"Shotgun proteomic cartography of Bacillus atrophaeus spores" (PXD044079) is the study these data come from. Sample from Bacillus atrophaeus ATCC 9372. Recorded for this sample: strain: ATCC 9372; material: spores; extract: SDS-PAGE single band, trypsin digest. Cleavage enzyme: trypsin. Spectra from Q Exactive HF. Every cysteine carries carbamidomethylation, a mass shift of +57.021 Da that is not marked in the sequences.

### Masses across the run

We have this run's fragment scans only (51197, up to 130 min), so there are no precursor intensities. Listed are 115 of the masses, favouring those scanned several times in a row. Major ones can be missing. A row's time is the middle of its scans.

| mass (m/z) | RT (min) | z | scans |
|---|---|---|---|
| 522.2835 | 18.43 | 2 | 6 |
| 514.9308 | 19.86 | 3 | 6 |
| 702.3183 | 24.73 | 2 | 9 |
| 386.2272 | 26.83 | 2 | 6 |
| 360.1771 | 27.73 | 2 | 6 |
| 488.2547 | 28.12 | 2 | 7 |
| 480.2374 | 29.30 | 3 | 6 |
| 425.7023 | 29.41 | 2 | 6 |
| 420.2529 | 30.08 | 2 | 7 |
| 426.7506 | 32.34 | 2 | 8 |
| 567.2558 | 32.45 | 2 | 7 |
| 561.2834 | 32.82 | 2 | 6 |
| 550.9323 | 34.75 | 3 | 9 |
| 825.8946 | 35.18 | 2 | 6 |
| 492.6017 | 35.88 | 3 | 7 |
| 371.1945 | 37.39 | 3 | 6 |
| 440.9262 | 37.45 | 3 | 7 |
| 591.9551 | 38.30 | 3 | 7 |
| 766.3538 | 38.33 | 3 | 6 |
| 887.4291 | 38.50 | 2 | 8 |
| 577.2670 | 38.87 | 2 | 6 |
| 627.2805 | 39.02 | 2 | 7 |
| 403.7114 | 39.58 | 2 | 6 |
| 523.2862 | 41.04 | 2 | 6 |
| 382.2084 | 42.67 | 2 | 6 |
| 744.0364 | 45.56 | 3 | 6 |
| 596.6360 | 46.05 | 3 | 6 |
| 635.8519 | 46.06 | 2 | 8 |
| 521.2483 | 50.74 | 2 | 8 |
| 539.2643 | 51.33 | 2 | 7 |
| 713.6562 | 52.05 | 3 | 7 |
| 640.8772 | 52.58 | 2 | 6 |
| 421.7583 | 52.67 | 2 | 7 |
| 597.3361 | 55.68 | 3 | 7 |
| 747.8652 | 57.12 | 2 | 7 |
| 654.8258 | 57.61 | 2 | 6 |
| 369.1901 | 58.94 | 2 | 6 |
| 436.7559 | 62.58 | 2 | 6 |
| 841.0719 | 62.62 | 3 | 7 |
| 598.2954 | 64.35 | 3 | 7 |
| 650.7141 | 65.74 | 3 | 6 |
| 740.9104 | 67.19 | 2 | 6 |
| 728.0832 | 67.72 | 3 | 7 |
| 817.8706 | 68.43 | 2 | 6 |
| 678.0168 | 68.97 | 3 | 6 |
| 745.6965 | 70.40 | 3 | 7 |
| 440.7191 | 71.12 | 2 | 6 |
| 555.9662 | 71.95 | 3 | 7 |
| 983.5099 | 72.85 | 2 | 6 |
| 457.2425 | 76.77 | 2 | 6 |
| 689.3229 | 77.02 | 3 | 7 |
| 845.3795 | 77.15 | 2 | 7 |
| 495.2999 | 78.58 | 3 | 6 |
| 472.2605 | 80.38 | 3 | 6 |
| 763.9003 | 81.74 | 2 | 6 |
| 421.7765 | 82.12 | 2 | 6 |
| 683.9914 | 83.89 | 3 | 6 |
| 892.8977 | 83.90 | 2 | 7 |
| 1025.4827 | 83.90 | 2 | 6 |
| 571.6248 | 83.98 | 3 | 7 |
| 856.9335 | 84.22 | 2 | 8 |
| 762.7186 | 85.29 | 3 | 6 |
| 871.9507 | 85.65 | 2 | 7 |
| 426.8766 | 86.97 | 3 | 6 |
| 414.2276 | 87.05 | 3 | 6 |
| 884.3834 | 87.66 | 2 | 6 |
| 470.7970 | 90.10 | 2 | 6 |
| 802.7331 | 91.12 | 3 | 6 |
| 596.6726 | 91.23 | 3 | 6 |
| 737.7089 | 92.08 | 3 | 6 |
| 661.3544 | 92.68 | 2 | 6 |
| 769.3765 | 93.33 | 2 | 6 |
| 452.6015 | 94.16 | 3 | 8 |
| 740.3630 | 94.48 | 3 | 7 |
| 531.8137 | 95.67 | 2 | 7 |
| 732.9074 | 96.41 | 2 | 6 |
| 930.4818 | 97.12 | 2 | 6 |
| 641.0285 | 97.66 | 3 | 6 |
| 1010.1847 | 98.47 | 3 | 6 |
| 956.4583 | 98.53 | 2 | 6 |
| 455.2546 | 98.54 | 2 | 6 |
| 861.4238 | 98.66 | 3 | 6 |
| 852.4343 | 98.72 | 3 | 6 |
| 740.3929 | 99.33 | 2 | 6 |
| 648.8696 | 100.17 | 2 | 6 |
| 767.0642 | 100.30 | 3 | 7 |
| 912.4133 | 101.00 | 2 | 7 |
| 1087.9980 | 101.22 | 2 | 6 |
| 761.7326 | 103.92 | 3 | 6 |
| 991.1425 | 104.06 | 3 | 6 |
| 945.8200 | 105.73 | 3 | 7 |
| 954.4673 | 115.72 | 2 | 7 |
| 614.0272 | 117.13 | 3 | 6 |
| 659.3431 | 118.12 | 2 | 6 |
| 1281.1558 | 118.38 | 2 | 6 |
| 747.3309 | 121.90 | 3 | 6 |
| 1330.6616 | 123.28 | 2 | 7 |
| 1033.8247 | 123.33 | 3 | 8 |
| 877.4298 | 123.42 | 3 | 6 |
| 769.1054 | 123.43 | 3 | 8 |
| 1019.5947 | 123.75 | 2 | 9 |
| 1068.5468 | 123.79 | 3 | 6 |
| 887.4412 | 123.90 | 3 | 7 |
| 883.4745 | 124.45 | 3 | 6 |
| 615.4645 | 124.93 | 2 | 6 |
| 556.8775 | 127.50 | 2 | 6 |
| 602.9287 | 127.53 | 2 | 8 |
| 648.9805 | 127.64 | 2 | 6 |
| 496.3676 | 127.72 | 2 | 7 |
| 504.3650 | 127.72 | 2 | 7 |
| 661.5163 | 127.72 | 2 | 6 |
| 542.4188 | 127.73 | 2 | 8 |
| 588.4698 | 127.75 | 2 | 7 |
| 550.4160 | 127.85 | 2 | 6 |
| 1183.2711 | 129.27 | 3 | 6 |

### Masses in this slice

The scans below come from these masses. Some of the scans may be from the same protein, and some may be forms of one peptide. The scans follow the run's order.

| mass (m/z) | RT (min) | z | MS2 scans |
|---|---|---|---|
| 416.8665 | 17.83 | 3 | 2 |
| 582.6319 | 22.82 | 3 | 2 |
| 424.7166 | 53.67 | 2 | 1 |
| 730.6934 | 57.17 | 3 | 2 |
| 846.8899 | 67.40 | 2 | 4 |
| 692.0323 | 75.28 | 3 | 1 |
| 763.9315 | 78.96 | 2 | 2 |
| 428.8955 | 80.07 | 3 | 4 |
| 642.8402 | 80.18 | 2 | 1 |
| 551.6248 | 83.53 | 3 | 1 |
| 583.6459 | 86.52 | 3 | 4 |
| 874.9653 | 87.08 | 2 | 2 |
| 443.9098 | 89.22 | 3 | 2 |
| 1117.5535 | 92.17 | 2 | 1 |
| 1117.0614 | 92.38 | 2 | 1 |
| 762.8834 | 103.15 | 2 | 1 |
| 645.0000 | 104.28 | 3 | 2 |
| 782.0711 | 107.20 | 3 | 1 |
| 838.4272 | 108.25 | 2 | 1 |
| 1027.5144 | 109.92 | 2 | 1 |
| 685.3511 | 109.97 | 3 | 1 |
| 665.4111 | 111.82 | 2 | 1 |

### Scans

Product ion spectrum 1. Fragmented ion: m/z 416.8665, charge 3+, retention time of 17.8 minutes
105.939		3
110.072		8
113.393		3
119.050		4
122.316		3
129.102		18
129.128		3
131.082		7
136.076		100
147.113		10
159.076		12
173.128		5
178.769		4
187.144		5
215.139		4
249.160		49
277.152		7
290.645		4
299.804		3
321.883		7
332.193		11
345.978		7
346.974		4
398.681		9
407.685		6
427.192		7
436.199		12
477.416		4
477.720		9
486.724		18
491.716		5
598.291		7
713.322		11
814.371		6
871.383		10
Top hit: YLTGTDEHGQK
Estimated confidence: confident, 99%
Fragment matches: 147.11 y1; 332.19 y3; 598.29 y5; 713.32 y6; 814.37 y7; 407.69 y7^2; 871.38 y8; 436.20 y8^2; 486.72 y9^2; 277.15 b2; 129.10 y1-H2O; 290.65 y5-H2O^2; 398.68 y7-H2O^2; 427.19 y8-H2O^2; 477.72 y9-H2O^2; 249.16 a2; 131.08 int. TG-CO; 159.08 int. TG; 187.14 int. LT-CO; 215.14 int. LT; 110.07 H immonium; 136.08 Y immonium

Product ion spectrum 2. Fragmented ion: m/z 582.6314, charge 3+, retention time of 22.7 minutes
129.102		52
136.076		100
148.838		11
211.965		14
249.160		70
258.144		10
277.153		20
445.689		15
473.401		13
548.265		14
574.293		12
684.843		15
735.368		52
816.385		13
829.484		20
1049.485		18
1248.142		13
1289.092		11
Against scan 1, the neutral mass is about 497.29 Da heavier. Recurring here: that scan's b2. Moved by the same mass, divided by the ion's charge: that scan's y3 to 829.48 (y7 here), y8^2 to 684.84 (y12^2 here), y9^2 to 735.37 (y13^2 here).
Top hit: YLTGTDEHGQKIQQK
Estimated confidence: tentative, 60%
Fragment matches: 829.48 y7; 684.84 y12^2; 735.37 y13^2; 277.15 b2; 129.10 y1-H2O; 258.14 y2-NH3; 249.16 a2; 136.08 Y immonium

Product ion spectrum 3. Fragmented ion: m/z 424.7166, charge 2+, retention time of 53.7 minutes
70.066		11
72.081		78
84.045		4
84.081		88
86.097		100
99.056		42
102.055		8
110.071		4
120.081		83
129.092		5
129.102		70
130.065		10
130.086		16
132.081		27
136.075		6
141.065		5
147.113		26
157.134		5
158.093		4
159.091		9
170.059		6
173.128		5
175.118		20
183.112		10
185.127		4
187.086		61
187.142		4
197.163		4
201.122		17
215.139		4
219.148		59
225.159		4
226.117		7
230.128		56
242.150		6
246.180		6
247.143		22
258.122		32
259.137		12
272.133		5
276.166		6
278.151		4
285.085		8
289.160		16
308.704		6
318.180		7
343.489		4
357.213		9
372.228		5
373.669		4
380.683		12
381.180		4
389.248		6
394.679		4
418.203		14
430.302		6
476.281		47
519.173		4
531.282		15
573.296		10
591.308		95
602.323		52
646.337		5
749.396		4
Top hit: AWDSITR
Estimated confidence: confident, 99%
Fragment matches: 175.12 y1; 276.17 y2; 389.25 y3; 476.28 y4; 591.31 y5; 258.12 b2; 158.09 y1-NH3; 259.14 y2-NH3; 573.30 y5-H2O; 380.68 y6-NH3^2; 230.13 a2; 86.10 L/I immonium; 159.09 W immonium
Looks chimeric with: VFALENR/2 at m/z 424.74, with 247.14 b2; 289.16 y2; 318.18 b3; 418.20 y3; 602.32 y5; 749.40 y6

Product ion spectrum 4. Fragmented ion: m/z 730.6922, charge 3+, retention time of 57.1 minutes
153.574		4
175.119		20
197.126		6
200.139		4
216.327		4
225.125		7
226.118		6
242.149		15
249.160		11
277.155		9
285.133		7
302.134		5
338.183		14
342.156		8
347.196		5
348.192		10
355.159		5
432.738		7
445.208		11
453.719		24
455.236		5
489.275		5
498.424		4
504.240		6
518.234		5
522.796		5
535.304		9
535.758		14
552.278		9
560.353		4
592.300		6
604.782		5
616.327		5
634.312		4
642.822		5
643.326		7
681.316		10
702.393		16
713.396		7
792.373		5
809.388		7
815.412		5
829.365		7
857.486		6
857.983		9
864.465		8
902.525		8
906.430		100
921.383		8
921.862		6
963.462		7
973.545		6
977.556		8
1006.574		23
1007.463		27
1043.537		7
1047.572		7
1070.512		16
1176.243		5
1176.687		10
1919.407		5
Top hit: IQQKAEEENITPQEYVDR
Estimated confidence: fairly confident, 90%
Fragment matches: 175.12 y1; 552.28 y4; 681.32 y5; 809.39 y6; 906.43 y7; 453.72 y7^2; 1007.46 y8; 504.24 y8^2; 242.15 b2; 1070.51 b9; 535.76 b9^2; 592.30 b10^2; 642.82 b11^2; 445.21 y7-NH3^2; 225.13 b2-NH3; 634.31 b11-NH3^2; 200.14 int. KA; 226.12 int. PQ; 355.16 int. PQE; 643.33 b11^2+i
Looks chimeric with: FHGLPVTVIGHQR/2 at m/z 730.91, with 285.13 b2; 342.16 b3; 455.24 b4; 1006.57 y9; 1176.69 y11

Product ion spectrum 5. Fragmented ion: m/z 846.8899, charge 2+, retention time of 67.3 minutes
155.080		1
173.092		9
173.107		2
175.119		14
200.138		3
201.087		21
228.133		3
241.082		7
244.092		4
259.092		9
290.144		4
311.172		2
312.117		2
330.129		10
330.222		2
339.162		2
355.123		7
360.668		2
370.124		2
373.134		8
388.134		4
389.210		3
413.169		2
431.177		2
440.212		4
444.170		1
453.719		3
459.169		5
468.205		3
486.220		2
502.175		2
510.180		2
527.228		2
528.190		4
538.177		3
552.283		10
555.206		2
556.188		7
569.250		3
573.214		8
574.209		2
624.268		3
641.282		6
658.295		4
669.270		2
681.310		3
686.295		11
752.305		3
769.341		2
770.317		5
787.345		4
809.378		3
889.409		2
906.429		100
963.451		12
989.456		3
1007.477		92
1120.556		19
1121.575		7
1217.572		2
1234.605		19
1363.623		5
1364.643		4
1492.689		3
Against scan 4, this peptide measures about 497.29 Da lighter. Shared peaks include scan 4's y1, y6, y7, y7^2 and y8. Moved by the same mass: scan 4's b9 to 573.21 (b5 here).
Top hit: AEEENITPQEYVDR
Estimated confidence: confident, 99%
Fragment matches: 175.12 y1; 290.14 y2; 389.21 y3; 809.38 y6; 906.43 y7; 453.72 y7^2; 1007.48 y8; 1120.56 y9; 1234.61 y10; 1492.69 y12; 201.09 b2; 330.13 b3; 459.17 b4; 573.21 b5; 686.30 b6; 787.35 b7; 889.41 y7-NH3; 989.46 y8-H2O; 1217.57 y10-NH3; 312.12 b3-H2O; 555.21 b5-H2O; 556.19 b5-NH3; 669.27 b6-NH3; 769.34 b7-H2O; 770.32 b7-NH3; 173.09 a2; 431.18 a4; 200.14 int. NI-CO; 228.13 int. NI; 241.08 int. EE-H2O; 244.09 int. EN; 259.09 int. EE; 355.12 int. EEN-H2O; 370.12 int. EEE-H2O; 373.13 int. EEN; 388.13 int. EEE; 486.22 int. EENI; 502.18 int. EEEN

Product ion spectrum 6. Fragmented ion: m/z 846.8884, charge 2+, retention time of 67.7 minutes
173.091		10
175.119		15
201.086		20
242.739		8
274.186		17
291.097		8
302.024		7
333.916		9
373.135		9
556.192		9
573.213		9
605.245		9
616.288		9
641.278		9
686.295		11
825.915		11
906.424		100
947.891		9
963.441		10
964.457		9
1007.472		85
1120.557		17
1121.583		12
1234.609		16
Same precursor as scan 5 and at about the same time. Shared peaks include that scan's b2, b5, b6, y1, y7, y8, y9 and y10.
Top hit: AEEENITPQEYVDR
Estimated confidence: fairly confident, 90%
Fragment matches: 175.12 y1; 906.42 y7; 1007.47 y8; 1120.56 y9; 1234.61 y10; 201.09 b2; 573.21 b5; 686.30 b6; 556.19 b5-NH3; 173.09 a2; 373.14 int. EEN

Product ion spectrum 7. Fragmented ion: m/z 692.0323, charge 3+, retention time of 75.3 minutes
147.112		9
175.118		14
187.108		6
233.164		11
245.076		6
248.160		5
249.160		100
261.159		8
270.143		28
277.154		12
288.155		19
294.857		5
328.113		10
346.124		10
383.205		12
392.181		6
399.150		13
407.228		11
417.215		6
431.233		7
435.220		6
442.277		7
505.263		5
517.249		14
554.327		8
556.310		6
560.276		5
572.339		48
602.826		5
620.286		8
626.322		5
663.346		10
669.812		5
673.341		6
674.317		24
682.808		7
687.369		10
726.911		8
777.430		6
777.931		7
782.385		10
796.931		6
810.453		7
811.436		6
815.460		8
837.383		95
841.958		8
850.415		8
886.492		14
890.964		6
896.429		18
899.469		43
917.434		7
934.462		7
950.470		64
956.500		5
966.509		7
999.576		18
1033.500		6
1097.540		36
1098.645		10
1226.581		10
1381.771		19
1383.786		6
Top hit: YIDETAPWVLAKDPAKEK
Estimated confidence: confident, 99%
Fragment matches: 147.11 y1; 572.34 y5; 687.37 y6; 815.46 y7; 886.49 y8; 999.58 y9; 1098.65 y10; 1381.77 y12; 726.91 y13^2; 777.43 y14^2; 841.96 y15^2; 899.47 y16^2; 277.15 b2; 392.18 b3; 554.33 y5-H2O; 890.96 b16-H2O^2; 249.16 a2; 270.14 int. TAP; 328.11 int. DET-H2O; 346.12 int. DET; 383.21 int. PWV; 777.93 y14^2+i

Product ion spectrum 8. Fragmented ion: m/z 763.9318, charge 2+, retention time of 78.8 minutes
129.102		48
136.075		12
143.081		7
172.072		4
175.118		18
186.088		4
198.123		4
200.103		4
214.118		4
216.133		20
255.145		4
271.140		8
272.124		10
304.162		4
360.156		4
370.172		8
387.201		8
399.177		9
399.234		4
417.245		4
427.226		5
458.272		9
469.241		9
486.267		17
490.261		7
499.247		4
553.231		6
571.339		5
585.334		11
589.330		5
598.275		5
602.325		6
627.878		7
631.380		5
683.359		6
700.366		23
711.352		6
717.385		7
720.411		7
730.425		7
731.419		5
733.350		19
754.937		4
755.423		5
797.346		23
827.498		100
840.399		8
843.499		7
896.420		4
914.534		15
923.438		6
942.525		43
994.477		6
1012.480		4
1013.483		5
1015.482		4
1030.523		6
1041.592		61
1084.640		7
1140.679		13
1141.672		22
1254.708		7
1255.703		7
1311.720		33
Top hit: SKGNVVDPVTLIER
Estimated confidence: confident, 99%
Fragment matches: 175.12 y1; 304.16 y2; 417.25 y3; 631.38 y5; 827.50 y7; 942.53 y8; 1041.59 y9; 1140.68 y10; 1254.71 y11; 1311.72 y12; 720.41 y13^2; 216.13 b2; 387.20 b4; 486.27 b5; 585.33 b6; 700.37 b7; 399.23 y3-H2O; 198.12 b2-H2O; 255.15 b3-H2O; 370.17 b4-NH3; 469.24 b5-NH3; 490.26 b10-H2O^2; 458.27 a5; 754.94 prec-H2O^2; 755.42 prec-NH3^2; 172.07 int. GN; 214.12 int. NV; 271.14 int. GNV; 1255.70 y11+i
Looks chimeric with: NAQHFIETAQTSYPFDSM(+15.99)GK/3 at m/z 763.34, with 186.09 b2; 553.23 y5; 598.28 b5; 711.35 b6; 797.35 y7; 840.40 b7; 1012.48 b9

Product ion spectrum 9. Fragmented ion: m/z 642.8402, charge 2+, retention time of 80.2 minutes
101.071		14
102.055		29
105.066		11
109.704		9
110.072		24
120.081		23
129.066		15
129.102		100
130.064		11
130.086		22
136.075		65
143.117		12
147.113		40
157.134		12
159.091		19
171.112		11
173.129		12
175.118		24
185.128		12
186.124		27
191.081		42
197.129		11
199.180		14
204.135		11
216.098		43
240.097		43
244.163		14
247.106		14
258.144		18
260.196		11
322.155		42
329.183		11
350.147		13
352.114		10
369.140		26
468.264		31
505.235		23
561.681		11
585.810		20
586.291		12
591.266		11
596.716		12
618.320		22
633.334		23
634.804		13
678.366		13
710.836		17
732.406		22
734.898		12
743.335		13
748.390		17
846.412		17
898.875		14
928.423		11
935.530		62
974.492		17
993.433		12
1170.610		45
Top hit: YWPADVHLVGK
Estimated confidence: fairly confident, 90%
Fragment matches: 147.11 y1; 204.14 y2; 935.53 y9; 468.26 y9^2; 350.15 b2; 129.10 y1-H2O; 130.09 y1-NH3; 186.12 y2-H2O; 322.16 a2; 633.33 int. PADVHL; 110.07 H immonium; 136.08 Y immonium; 159.09 W immonium

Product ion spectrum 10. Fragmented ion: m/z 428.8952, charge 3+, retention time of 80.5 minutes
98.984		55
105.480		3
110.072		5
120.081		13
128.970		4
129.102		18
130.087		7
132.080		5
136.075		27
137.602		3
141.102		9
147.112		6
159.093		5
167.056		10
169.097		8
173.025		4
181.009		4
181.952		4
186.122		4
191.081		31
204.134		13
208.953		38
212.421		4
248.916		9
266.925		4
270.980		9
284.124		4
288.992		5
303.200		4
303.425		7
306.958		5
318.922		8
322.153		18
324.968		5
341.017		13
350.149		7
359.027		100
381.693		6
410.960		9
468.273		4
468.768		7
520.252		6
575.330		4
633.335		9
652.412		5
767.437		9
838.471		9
Same neutral mass as scan 9, at another charge and at about the same time. Shared peaks include that scan's b2, y1, y2 and y9^2.
Top hit: YWPADVHLVGK
Estimated confidence: confident, 99%
Fragment matches: 147.11 y1; 204.13 y2; 303.20 y3; 652.41 y6; 767.44 y7; 838.47 y8; 468.27 y9^2; 350.15 b2; 129.10 y1-H2O; 130.09 y1-NH3; 186.12 y2-H2O; 322.15 a2; 284.12 int. PAD; 520.25 int. PADVH; 633.34 int. PADVHL; 110.07 H immonium; 136.08 Y immonium; 159.09 W immonium

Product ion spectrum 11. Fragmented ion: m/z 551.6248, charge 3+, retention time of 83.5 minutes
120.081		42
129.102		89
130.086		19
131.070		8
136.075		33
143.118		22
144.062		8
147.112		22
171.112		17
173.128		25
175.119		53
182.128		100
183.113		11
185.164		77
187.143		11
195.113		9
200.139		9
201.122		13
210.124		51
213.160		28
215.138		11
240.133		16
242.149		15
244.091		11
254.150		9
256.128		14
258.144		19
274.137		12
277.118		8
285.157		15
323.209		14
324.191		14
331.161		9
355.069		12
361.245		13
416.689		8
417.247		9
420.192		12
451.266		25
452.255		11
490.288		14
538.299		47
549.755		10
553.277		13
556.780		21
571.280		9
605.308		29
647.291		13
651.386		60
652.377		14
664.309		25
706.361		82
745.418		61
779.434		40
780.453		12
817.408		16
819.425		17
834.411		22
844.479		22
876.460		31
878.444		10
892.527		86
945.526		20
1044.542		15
Top hit: KMFEQLGITDETLK
Estimated confidence: confident, 99%
Fragment matches: 147.11 y1; 361.25 y3; 490.29 y4; 605.31 y5; 706.36 y6; 876.46 y8; 664.31 b5; 834.41 b7; 129.10 y1-H2O; 130.09 y1-NH3; 647.29 b5-NH3; 120.08 F immonium
Looks chimeric with: GVTVSQLLER/2 at m/z 551.32, with 175.12 y1; 258.14 b3; 417.25 y3; 745.42 y6; 945.53 y8

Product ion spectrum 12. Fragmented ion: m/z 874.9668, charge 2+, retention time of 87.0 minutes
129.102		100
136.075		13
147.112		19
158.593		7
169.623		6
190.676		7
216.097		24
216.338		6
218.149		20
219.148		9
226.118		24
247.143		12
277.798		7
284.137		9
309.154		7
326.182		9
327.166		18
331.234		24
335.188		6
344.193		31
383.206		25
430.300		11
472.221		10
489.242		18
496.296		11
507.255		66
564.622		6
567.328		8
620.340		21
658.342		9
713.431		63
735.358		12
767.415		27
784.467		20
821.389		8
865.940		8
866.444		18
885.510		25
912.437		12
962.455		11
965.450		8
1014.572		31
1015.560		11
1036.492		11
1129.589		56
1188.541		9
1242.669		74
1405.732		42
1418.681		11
Top hit: TNKYIDETAPWVLAK
Estimated confidence: confident, 99%
Fragment matches: 147.11 y1; 218.15 y2; 331.23 y3; 430.30 y4; 713.43 y6; 784.47 y7; 885.51 y8; 1014.57 y9; 1129.59 y10; 1242.67 y11; 1405.73 y12; 767.42 y13^2; 216.10 b2; 344.19 b3; 507.26 b4; 620.34 b5; 735.36 b6; 965.45 b8; 1036.49 b9; 1418.68 b12; 129.10 y1-H2O; 326.18 b3-H2O; 327.17 b3-NH3; 489.24 b4-H2O; 866.44 prec-NH3^2; 284.14 int. PW; 383.21 int. PWV; 567.33 int. PWVLA; 136.08 Y immonium

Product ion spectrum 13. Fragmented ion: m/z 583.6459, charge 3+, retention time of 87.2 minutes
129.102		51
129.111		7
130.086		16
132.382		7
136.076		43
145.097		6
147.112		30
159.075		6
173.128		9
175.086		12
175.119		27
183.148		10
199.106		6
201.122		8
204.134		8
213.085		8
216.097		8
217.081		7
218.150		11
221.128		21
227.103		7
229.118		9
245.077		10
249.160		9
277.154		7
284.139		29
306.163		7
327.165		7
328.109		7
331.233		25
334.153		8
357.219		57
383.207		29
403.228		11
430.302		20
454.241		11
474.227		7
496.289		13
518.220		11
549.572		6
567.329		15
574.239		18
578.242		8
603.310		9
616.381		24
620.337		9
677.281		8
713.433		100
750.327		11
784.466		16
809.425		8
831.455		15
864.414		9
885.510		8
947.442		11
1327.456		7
The same neutral mass as scan 12, in a different charge state and at about the same time. The peaks in common include scan 12's b5, y1, y2, y3, y4, y6, y7 and y8.
Top hit: TNKYIDETAPWVLAK
Estimated confidence: confident, 99%
Fragment matches: 147.11 y1; 218.15 y2; 331.23 y3; 430.30 y4; 616.38 y5; 713.43 y6; 357.22 y6^2; 784.47 y7; 885.51 y8; 216.10 b2; 620.34 b5; 864.41 b7; 129.10 y1-H2O; 130.09 y1-NH3; 201.12 y2-NH3; 327.17 b3-NH3; 603.31 b5-NH3; 947.44 b8-H2O; 474.23 b8-H2O^2; 217.08 int. DE-CO; 229.12 int. ID; 245.08 int. DE; 249.16 int. YI-CO; 277.15 int. YI; 284.14 int. PW; 383.21 int. PWV; 454.24 int. APWV; 496.29 int. PWVL; 567.33 int. PWVLA; 136.08 Y immonium

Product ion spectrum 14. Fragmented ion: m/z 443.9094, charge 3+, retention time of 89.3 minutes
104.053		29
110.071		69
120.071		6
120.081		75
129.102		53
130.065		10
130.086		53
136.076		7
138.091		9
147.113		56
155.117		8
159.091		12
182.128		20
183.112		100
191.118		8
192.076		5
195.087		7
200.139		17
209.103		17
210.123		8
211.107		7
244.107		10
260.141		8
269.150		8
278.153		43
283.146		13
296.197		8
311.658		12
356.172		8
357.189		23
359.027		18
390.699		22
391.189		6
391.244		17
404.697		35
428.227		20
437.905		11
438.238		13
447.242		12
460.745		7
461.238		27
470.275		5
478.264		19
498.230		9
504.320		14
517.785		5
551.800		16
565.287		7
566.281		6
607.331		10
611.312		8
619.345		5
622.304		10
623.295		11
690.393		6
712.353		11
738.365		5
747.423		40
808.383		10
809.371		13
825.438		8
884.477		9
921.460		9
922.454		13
Top hit: QVFAHGWLLMK
Estimated confidence: confident, 99%
Fragment matches: 147.11 y1; 278.15 y2; 391.24 y3; 504.32 y4; 690.39 y5; 747.42 y6; 884.48 y7; 478.26 y8^2; 551.80 y9^2; 129.10 y1-H2O; 130.09 y1-NH3; 260.14 y2-H2O; 210.12 b2-H2O; 211.11 b2-NH3; 357.19 b3-H2O; 428.23 b4-H2O; 565.29 b5-H2O; 566.28 b5-NH3; 283.15 b5-H2O^2; 622.30 b6-H2O; 623.30 b6-NH3; 311.66 b6-H2O^2; 808.38 b7-H2O; 809.37 b7-NH3; 404.70 b7-H2O^2; 921.46 b8-H2O; 922.45 b8-NH3; 461.24 b8-H2O^2; 517.79 b9-H2O^2; 200.14 a2; 437.91 prec-H2O^3; 438.24 prec-NH3^3; 195.09 int. HG; 209.10 int. AH; 244.11 int. GW; 356.17 int. FAH; 470.28 int. GWLL; 104.05 M immonium; 110.07 H immonium; 120.08 F immonium; 159.09 W immonium

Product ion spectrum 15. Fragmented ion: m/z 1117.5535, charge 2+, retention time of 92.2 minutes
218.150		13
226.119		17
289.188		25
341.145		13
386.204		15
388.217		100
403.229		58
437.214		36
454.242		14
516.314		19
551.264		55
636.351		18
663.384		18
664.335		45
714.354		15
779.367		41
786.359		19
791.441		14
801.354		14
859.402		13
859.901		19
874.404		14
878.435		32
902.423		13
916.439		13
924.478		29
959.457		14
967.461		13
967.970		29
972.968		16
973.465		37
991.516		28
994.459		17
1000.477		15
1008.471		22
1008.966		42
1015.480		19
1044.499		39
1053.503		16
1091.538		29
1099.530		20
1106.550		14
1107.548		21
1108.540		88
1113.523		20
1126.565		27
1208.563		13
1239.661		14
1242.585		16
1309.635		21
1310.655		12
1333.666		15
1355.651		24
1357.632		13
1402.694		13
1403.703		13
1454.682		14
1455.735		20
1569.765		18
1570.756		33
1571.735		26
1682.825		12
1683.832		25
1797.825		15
Top hit: PQDKNTFYITTPIYYPSGK with an M+1 precursor
Estimated confidence: tentative, 60%
Other possibilities: PQDKN(+0.98)TFYITTPIYYPSGK (doubtful, 20%)
Fragment matches (best match): 388.22 y4; 714.35 y6; 924.48 y8; 1126.57 y10; 1239.66 y11; 226.12 b2; 341.15 b3; 994.46 b8; 1107.55 b9; 1309.64 b11; 1682.83 b14; 1015.48 b17^2; 1108.54 prec-NH3^2; 1683.83 b14+i

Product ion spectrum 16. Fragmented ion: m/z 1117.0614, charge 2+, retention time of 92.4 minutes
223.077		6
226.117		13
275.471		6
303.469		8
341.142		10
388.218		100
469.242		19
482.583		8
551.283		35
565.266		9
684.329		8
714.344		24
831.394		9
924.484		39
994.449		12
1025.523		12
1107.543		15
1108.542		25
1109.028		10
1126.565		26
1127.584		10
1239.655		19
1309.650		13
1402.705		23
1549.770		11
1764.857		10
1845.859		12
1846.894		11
Top hit: PQDKNTFYITTPIYYPSGK
Estimated confidence: confident, 99%
Fragment matches: 388.22 y4; 551.28 y5; 714.34 y6; 924.48 y8; 1025.52 y9; 1126.57 y10; 1239.66 y11; 1402.71 y12; 1549.77 y13; 1764.86 y15; 226.12 b2; 341.14 b3; 469.24 b4; 684.33 b6; 831.39 b7; 994.45 b8; 1107.54 b9; 1309.65 b11; 1845.86 b15; 565.27 b5-H2O; 1108.54 prec-NH3^2

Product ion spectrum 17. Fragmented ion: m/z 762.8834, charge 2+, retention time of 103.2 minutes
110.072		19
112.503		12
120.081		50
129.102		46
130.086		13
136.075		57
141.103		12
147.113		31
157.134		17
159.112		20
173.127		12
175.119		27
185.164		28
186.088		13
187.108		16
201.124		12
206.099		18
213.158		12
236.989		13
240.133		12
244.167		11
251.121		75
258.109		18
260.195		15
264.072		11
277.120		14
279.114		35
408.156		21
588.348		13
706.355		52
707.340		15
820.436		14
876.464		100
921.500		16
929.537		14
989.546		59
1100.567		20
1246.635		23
Relative to scan 11, the neutral mass is about 128.10 Da lighter. The peaks in common include scan 11's y1, y6 and y8.
Top hit: MFEQLGITDETLK
Estimated confidence: confident, 99%
Fragment matches: 147.11 y1; 260.20 y2; 706.36 y6; 876.46 y8; 989.55 y9; 1246.64 y11; 279.11 b2; 408.16 b3; 129.10 y1-H2O; 130.09 y1-NH3; 1100.57 y10-NH3; 251.12 a2; 258.11 int. EQ; 120.08 F immonium

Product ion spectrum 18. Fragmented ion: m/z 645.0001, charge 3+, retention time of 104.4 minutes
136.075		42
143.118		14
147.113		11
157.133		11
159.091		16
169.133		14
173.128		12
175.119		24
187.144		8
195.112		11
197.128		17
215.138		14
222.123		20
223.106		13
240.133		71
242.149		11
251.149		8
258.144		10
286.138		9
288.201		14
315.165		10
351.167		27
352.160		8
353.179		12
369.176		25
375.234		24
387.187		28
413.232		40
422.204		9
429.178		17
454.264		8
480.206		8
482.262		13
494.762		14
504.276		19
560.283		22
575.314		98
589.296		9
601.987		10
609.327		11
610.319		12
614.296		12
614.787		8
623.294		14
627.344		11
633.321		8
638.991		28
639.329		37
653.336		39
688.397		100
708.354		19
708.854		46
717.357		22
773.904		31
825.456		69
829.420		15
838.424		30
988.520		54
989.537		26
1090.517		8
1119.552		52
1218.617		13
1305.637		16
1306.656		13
Top hit: EKELQSVMYHLAESLR
Estimated confidence: confident, 99%
Fragment matches: 175.12 y1; 288.20 y2; 375.23 y3; 504.28 y4; 575.31 y5; 688.40 y6; 825.46 y7; 413.23 y7^2; 988.52 y8; 494.76 y8^2; 1119.55 y9; 560.28 y9^2; 1218.62 y10; 653.34 y11^2; 717.36 y12^2; 773.90 y13^2; 838.42 y14^2; 601.99 y15^3; 258.14 b2; 387.19 b3; 623.29 b10^2; 708.35 y12-H2O^2; 708.85 y12-NH3^2; 829.42 y14-H2O^2; 240.13 b2-H2O; 369.18 b3-H2O; 482.26 b4-H2O; 610.32 b5-H2O; 1090.52 b9-H2O; 614.30 b10-H2O^2; 614.79 b10-NH3^2; 638.99 prec-H2O^3; 639.33 prec-NH3^3; 242.15 int. LQ; 251.15 int. HL; 315.17 int. QSV; 136.08 Y immonium

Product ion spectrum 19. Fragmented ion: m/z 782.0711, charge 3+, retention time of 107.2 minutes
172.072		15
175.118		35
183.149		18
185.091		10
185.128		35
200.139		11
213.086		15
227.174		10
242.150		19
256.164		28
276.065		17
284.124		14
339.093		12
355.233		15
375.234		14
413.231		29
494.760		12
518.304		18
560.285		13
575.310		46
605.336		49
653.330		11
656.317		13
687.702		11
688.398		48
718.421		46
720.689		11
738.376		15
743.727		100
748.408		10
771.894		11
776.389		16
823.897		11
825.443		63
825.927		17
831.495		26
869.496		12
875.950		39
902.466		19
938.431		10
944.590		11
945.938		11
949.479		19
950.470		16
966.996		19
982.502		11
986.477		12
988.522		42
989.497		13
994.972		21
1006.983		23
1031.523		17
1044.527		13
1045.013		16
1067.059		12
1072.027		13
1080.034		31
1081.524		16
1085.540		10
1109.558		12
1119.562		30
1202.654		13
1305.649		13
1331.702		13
Compared with scan 18, the neutral mass is about 411.21 Da heavier. Recurring here: that scan's y6, y7, y7^2, y8, y8^2, y9, y9^2 and y11^2.
Top hit: DPAKEKELQSVMYHLAESLR
Estimated confidence: confident, 99%
Fragment matches: 175.12 y1; 375.23 y3; 575.31 y5; 688.40 y6; 825.44 y7; 413.23 y7^2; 988.52 y8; 494.76 y8^2; 1119.56 y9; 560.29 y9^2; 1305.65 y11; 653.33 y11^2; 902.47 y15^2; 967.00 y16^2; 743.73 y19^3; 213.09 b2; 284.12 b3; 1085.54 b19^2; 1109.56 b10-NH3; 185.09 a2; 776.39 prec-NH3^3

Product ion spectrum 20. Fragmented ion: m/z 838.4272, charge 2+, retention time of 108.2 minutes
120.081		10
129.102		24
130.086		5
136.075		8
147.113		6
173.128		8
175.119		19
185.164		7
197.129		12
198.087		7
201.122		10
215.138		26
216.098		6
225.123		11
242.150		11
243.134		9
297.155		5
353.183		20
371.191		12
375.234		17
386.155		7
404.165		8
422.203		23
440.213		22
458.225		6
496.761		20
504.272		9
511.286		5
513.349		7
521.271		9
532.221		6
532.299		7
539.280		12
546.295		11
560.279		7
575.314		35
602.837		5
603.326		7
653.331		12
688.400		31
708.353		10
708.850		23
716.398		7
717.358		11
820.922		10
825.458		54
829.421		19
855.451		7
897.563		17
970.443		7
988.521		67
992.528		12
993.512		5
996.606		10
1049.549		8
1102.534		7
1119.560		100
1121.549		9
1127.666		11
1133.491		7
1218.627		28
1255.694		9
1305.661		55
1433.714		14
Relative to scan 18, the neutral mass is about 257.14 Da lighter. The peaks in common include that scan's y6, y7, y8, y9, y9^2, y10, y11^2 and y12^2.
Top hit: ELQSVMYHLAESLR
Estimated confidence: confident, 99%
Fragment matches: 175.12 y1; 375.23 y3; 504.27 y4; 575.31 y5; 688.40 y6; 825.46 y7; 988.52 y8; 1119.56 y9; 560.28 y9^2; 1218.63 y10; 1305.66 y11; 653.33 y11^2; 1433.71 y12; 717.36 y12^2; 243.13 b2; 371.19 b3; 458.23 b4; 1102.53 y9-NH3; 708.35 y12-H2O^2; 708.85 y12-NH3^2; 225.12 b2-H2O; 353.18 b3-H2O; 440.21 b4-H2O; 539.28 b5-H2O; 970.44 b8-H2O; 215.14 a2; 829.42 prec-H2O^2; 173.13 int. SL-CO; 198.09 int. QS-H2O; 201.12 int. SL; 216.10 int. QS; 242.15 int. LQ; 136.08 Y immonium

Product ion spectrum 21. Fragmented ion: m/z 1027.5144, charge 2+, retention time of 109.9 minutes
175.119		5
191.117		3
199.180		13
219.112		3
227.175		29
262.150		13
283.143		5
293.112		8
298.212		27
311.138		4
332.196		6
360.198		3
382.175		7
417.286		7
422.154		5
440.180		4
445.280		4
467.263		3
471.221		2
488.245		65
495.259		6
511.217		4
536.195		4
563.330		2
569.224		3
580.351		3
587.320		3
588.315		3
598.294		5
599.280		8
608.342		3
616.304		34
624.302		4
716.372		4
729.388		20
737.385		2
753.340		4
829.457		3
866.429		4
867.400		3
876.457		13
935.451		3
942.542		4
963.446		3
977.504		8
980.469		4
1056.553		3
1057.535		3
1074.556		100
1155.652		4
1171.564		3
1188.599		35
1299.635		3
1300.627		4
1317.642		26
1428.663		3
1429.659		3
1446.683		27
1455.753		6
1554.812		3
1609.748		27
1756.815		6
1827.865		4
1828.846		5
Top hit: LLAFYEENPTFIQPESR
Estimated confidence: confident, 99%
Fragment matches: 175.12 y1; 262.15 y2; 488.25 y4; 616.30 y5; 729.39 y6; 876.46 y7; 977.50 y8; 1074.56 y9; 1188.60 y10; 1317.64 y11; 1446.68 y12; 1609.75 y13; 1756.82 y14; 1827.87 y15; 227.18 b2; 298.21 b3; 445.28 b4; 608.34 b5; 737.39 b6; 866.43 b7; 980.47 b8; 471.22 y4-NH3; 598.29 y5-H2O; 599.28 y5-NH3; 1056.55 y9-H2O; 1057.54 y9-NH3; 1171.56 y10-NH3; 1299.64 y11-H2O; 1428.66 y12-H2O; 1429.66 y12-NH3; 963.45 b8-NH3; 199.18 a2; 417.29 a4; 580.35 a5; 191.12 int. AF-CO; 219.11 int. AF; 283.14 int. FY-CO; 293.11 int. YE; 311.14 int. FY; 332.20 int. LAF; 382.18 int. AFY; 422.15 int. YEE; 440.18 int. FYE; 495.26 int. LAFY; 511.22 int. AFYE; 536.20 int. YEEN; 569.22 int. FYEE; 587.32 int. PTFIQ

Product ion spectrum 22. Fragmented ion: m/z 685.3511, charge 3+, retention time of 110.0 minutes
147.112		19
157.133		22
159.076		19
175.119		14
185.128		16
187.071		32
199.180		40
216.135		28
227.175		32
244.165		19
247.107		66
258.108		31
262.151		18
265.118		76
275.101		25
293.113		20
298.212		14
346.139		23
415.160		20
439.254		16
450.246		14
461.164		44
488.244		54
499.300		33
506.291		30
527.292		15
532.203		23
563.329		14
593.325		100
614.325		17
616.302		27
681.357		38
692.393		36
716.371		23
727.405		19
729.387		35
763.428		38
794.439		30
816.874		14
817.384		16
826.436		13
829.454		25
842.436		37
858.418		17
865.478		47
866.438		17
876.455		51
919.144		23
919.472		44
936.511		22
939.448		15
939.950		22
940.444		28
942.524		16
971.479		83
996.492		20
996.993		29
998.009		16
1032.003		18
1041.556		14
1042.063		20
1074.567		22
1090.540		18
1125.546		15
The same neutral mass as scan 21, at another charge and at about the same time. Recurring here: that scan's b3, y1, y2, y4, y5, y6, y7 and y9.
Top hit: LLAFYEENPTFIQPESR
Estimated confidence: fairly confident, 90%
Fragment matches: 175.12 y1; 262.15 y2; 488.24 y4; 616.30 y5; 729.39 y6; 876.46 y7; 1074.57 y9; 227.18 b2; 298.21 b3; 199.18 a2

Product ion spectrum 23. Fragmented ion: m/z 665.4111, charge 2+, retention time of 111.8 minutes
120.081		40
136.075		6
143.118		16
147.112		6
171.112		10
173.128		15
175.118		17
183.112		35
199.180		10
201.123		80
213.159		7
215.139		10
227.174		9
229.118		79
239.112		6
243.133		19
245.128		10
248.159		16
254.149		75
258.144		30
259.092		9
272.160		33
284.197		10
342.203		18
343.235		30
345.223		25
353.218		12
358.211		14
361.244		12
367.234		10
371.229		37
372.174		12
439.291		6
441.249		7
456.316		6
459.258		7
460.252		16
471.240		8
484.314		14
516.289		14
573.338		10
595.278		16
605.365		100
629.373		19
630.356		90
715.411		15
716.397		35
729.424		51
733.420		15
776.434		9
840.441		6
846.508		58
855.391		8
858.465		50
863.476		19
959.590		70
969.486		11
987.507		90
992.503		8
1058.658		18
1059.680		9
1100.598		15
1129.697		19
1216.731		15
Top hit: ISAVLLQPFLTK
Estimated confidence: confident, 99%
Fragment matches: 147.11 y1; 248.16 y2; 361.24 y3; 605.37 y5; 733.42 y6; 846.51 y7; 959.59 y8; 1058.66 y9; 1129.70 y10; 1216.73 y11; 201.12 b2; 272.16 b3; 371.23 b4; 484.31 b5; 343.24 y3-H2O; 715.41 y6-H2O; 716.40 y6-NH3; 358.21 y6-H2O^2; 183.11 b2-H2O; 254.15 b3-H2O; 353.22 b4-H2O; 173.13 a2; 456.32 a5; 143.12 int. AV-CO; 171.11 int. AV; 199.18 int. LL-CO; 213.16 int. VL; 215.14 int. LT; 227.17 int. LL; 245.13 int. PF; 258.14 int. SAV; 284.20 int. AVL; 459.26 int. PFLT; 120.08 F immonium
Looks chimeric with: DLIEEVGLDAVR/2 at m/z 664.86, with 175.12 y1; 229.12 b2; 342.20 b3; 345.22 y3; 460.25 y4; 471.24 b4; 573.34 y5; 630.36 y6; 729.42 y7; 858.47 y8; 987.51 y9; 1100.60 y10

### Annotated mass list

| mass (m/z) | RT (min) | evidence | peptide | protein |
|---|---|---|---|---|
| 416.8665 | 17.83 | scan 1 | YLTGTDEHGQK | metG |
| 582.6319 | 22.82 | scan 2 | YLTGTDEHGQKIQQK (uncertain) | metG, if the peptide is right |
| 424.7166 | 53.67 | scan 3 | AWDSITR | metG |
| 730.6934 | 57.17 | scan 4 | IQQKAEEENITPQEYVDR | metG |
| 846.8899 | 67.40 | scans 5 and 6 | AEEENITPQEYVDR | metG |
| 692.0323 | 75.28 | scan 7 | YIDETAPWVLAKDPAKEK | metG |
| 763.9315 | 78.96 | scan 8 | SKGNVVDPVTLIER | metG |
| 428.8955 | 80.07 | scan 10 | YWPADVHLVGK | metG |
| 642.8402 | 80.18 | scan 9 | YWPADVHLVGK | metG |
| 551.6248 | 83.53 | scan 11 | KMFEQLGITDETLK | metG |
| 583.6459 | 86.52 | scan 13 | TNKYIDETAPWVLAK | metG |
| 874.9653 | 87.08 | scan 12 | TNKYIDETAPWVLAK | metG |
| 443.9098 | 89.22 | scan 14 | QVFAHGWLLMK | metG |
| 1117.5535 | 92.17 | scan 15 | PQDKNTFYITTPIYYPSGK with an M+1 precursor (uncertain) | metG, if the peptide is right |
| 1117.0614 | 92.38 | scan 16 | PQDKNTFYITTPIYYPSGK | metG |
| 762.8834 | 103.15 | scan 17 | MFEQLGITDETLK | metG |
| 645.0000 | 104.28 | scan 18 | EKELQSVMYHLAESLR | metG |
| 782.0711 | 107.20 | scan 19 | DPAKEKELQSVMYHLAESLR | metG |
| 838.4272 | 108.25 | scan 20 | ELQSVMYHLAESLR | metG |
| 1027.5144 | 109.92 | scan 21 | LLAFYEENPTFIQPESR | metG |
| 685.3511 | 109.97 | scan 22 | LLAFYEENPTFIQPESR | metG |
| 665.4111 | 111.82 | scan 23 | ISAVLLQPFLTK | metG |

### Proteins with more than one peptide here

- Scans 1, 3, 4, 5, 6, 7, 8, 9, 10, 11, 12, 13, 14, 16, 17, 18, 19, 20, 21, 22 and 23: 17 peptides of Methionine--tRNA ligase (metG, A0ABM5M3D2). These scans cover residues 2-20, 48-76, 184-200, 264-274, 298-308, 315-328, 434-480 and 484-504 of its 664 residues. Scans 2 and 15 may belong here too.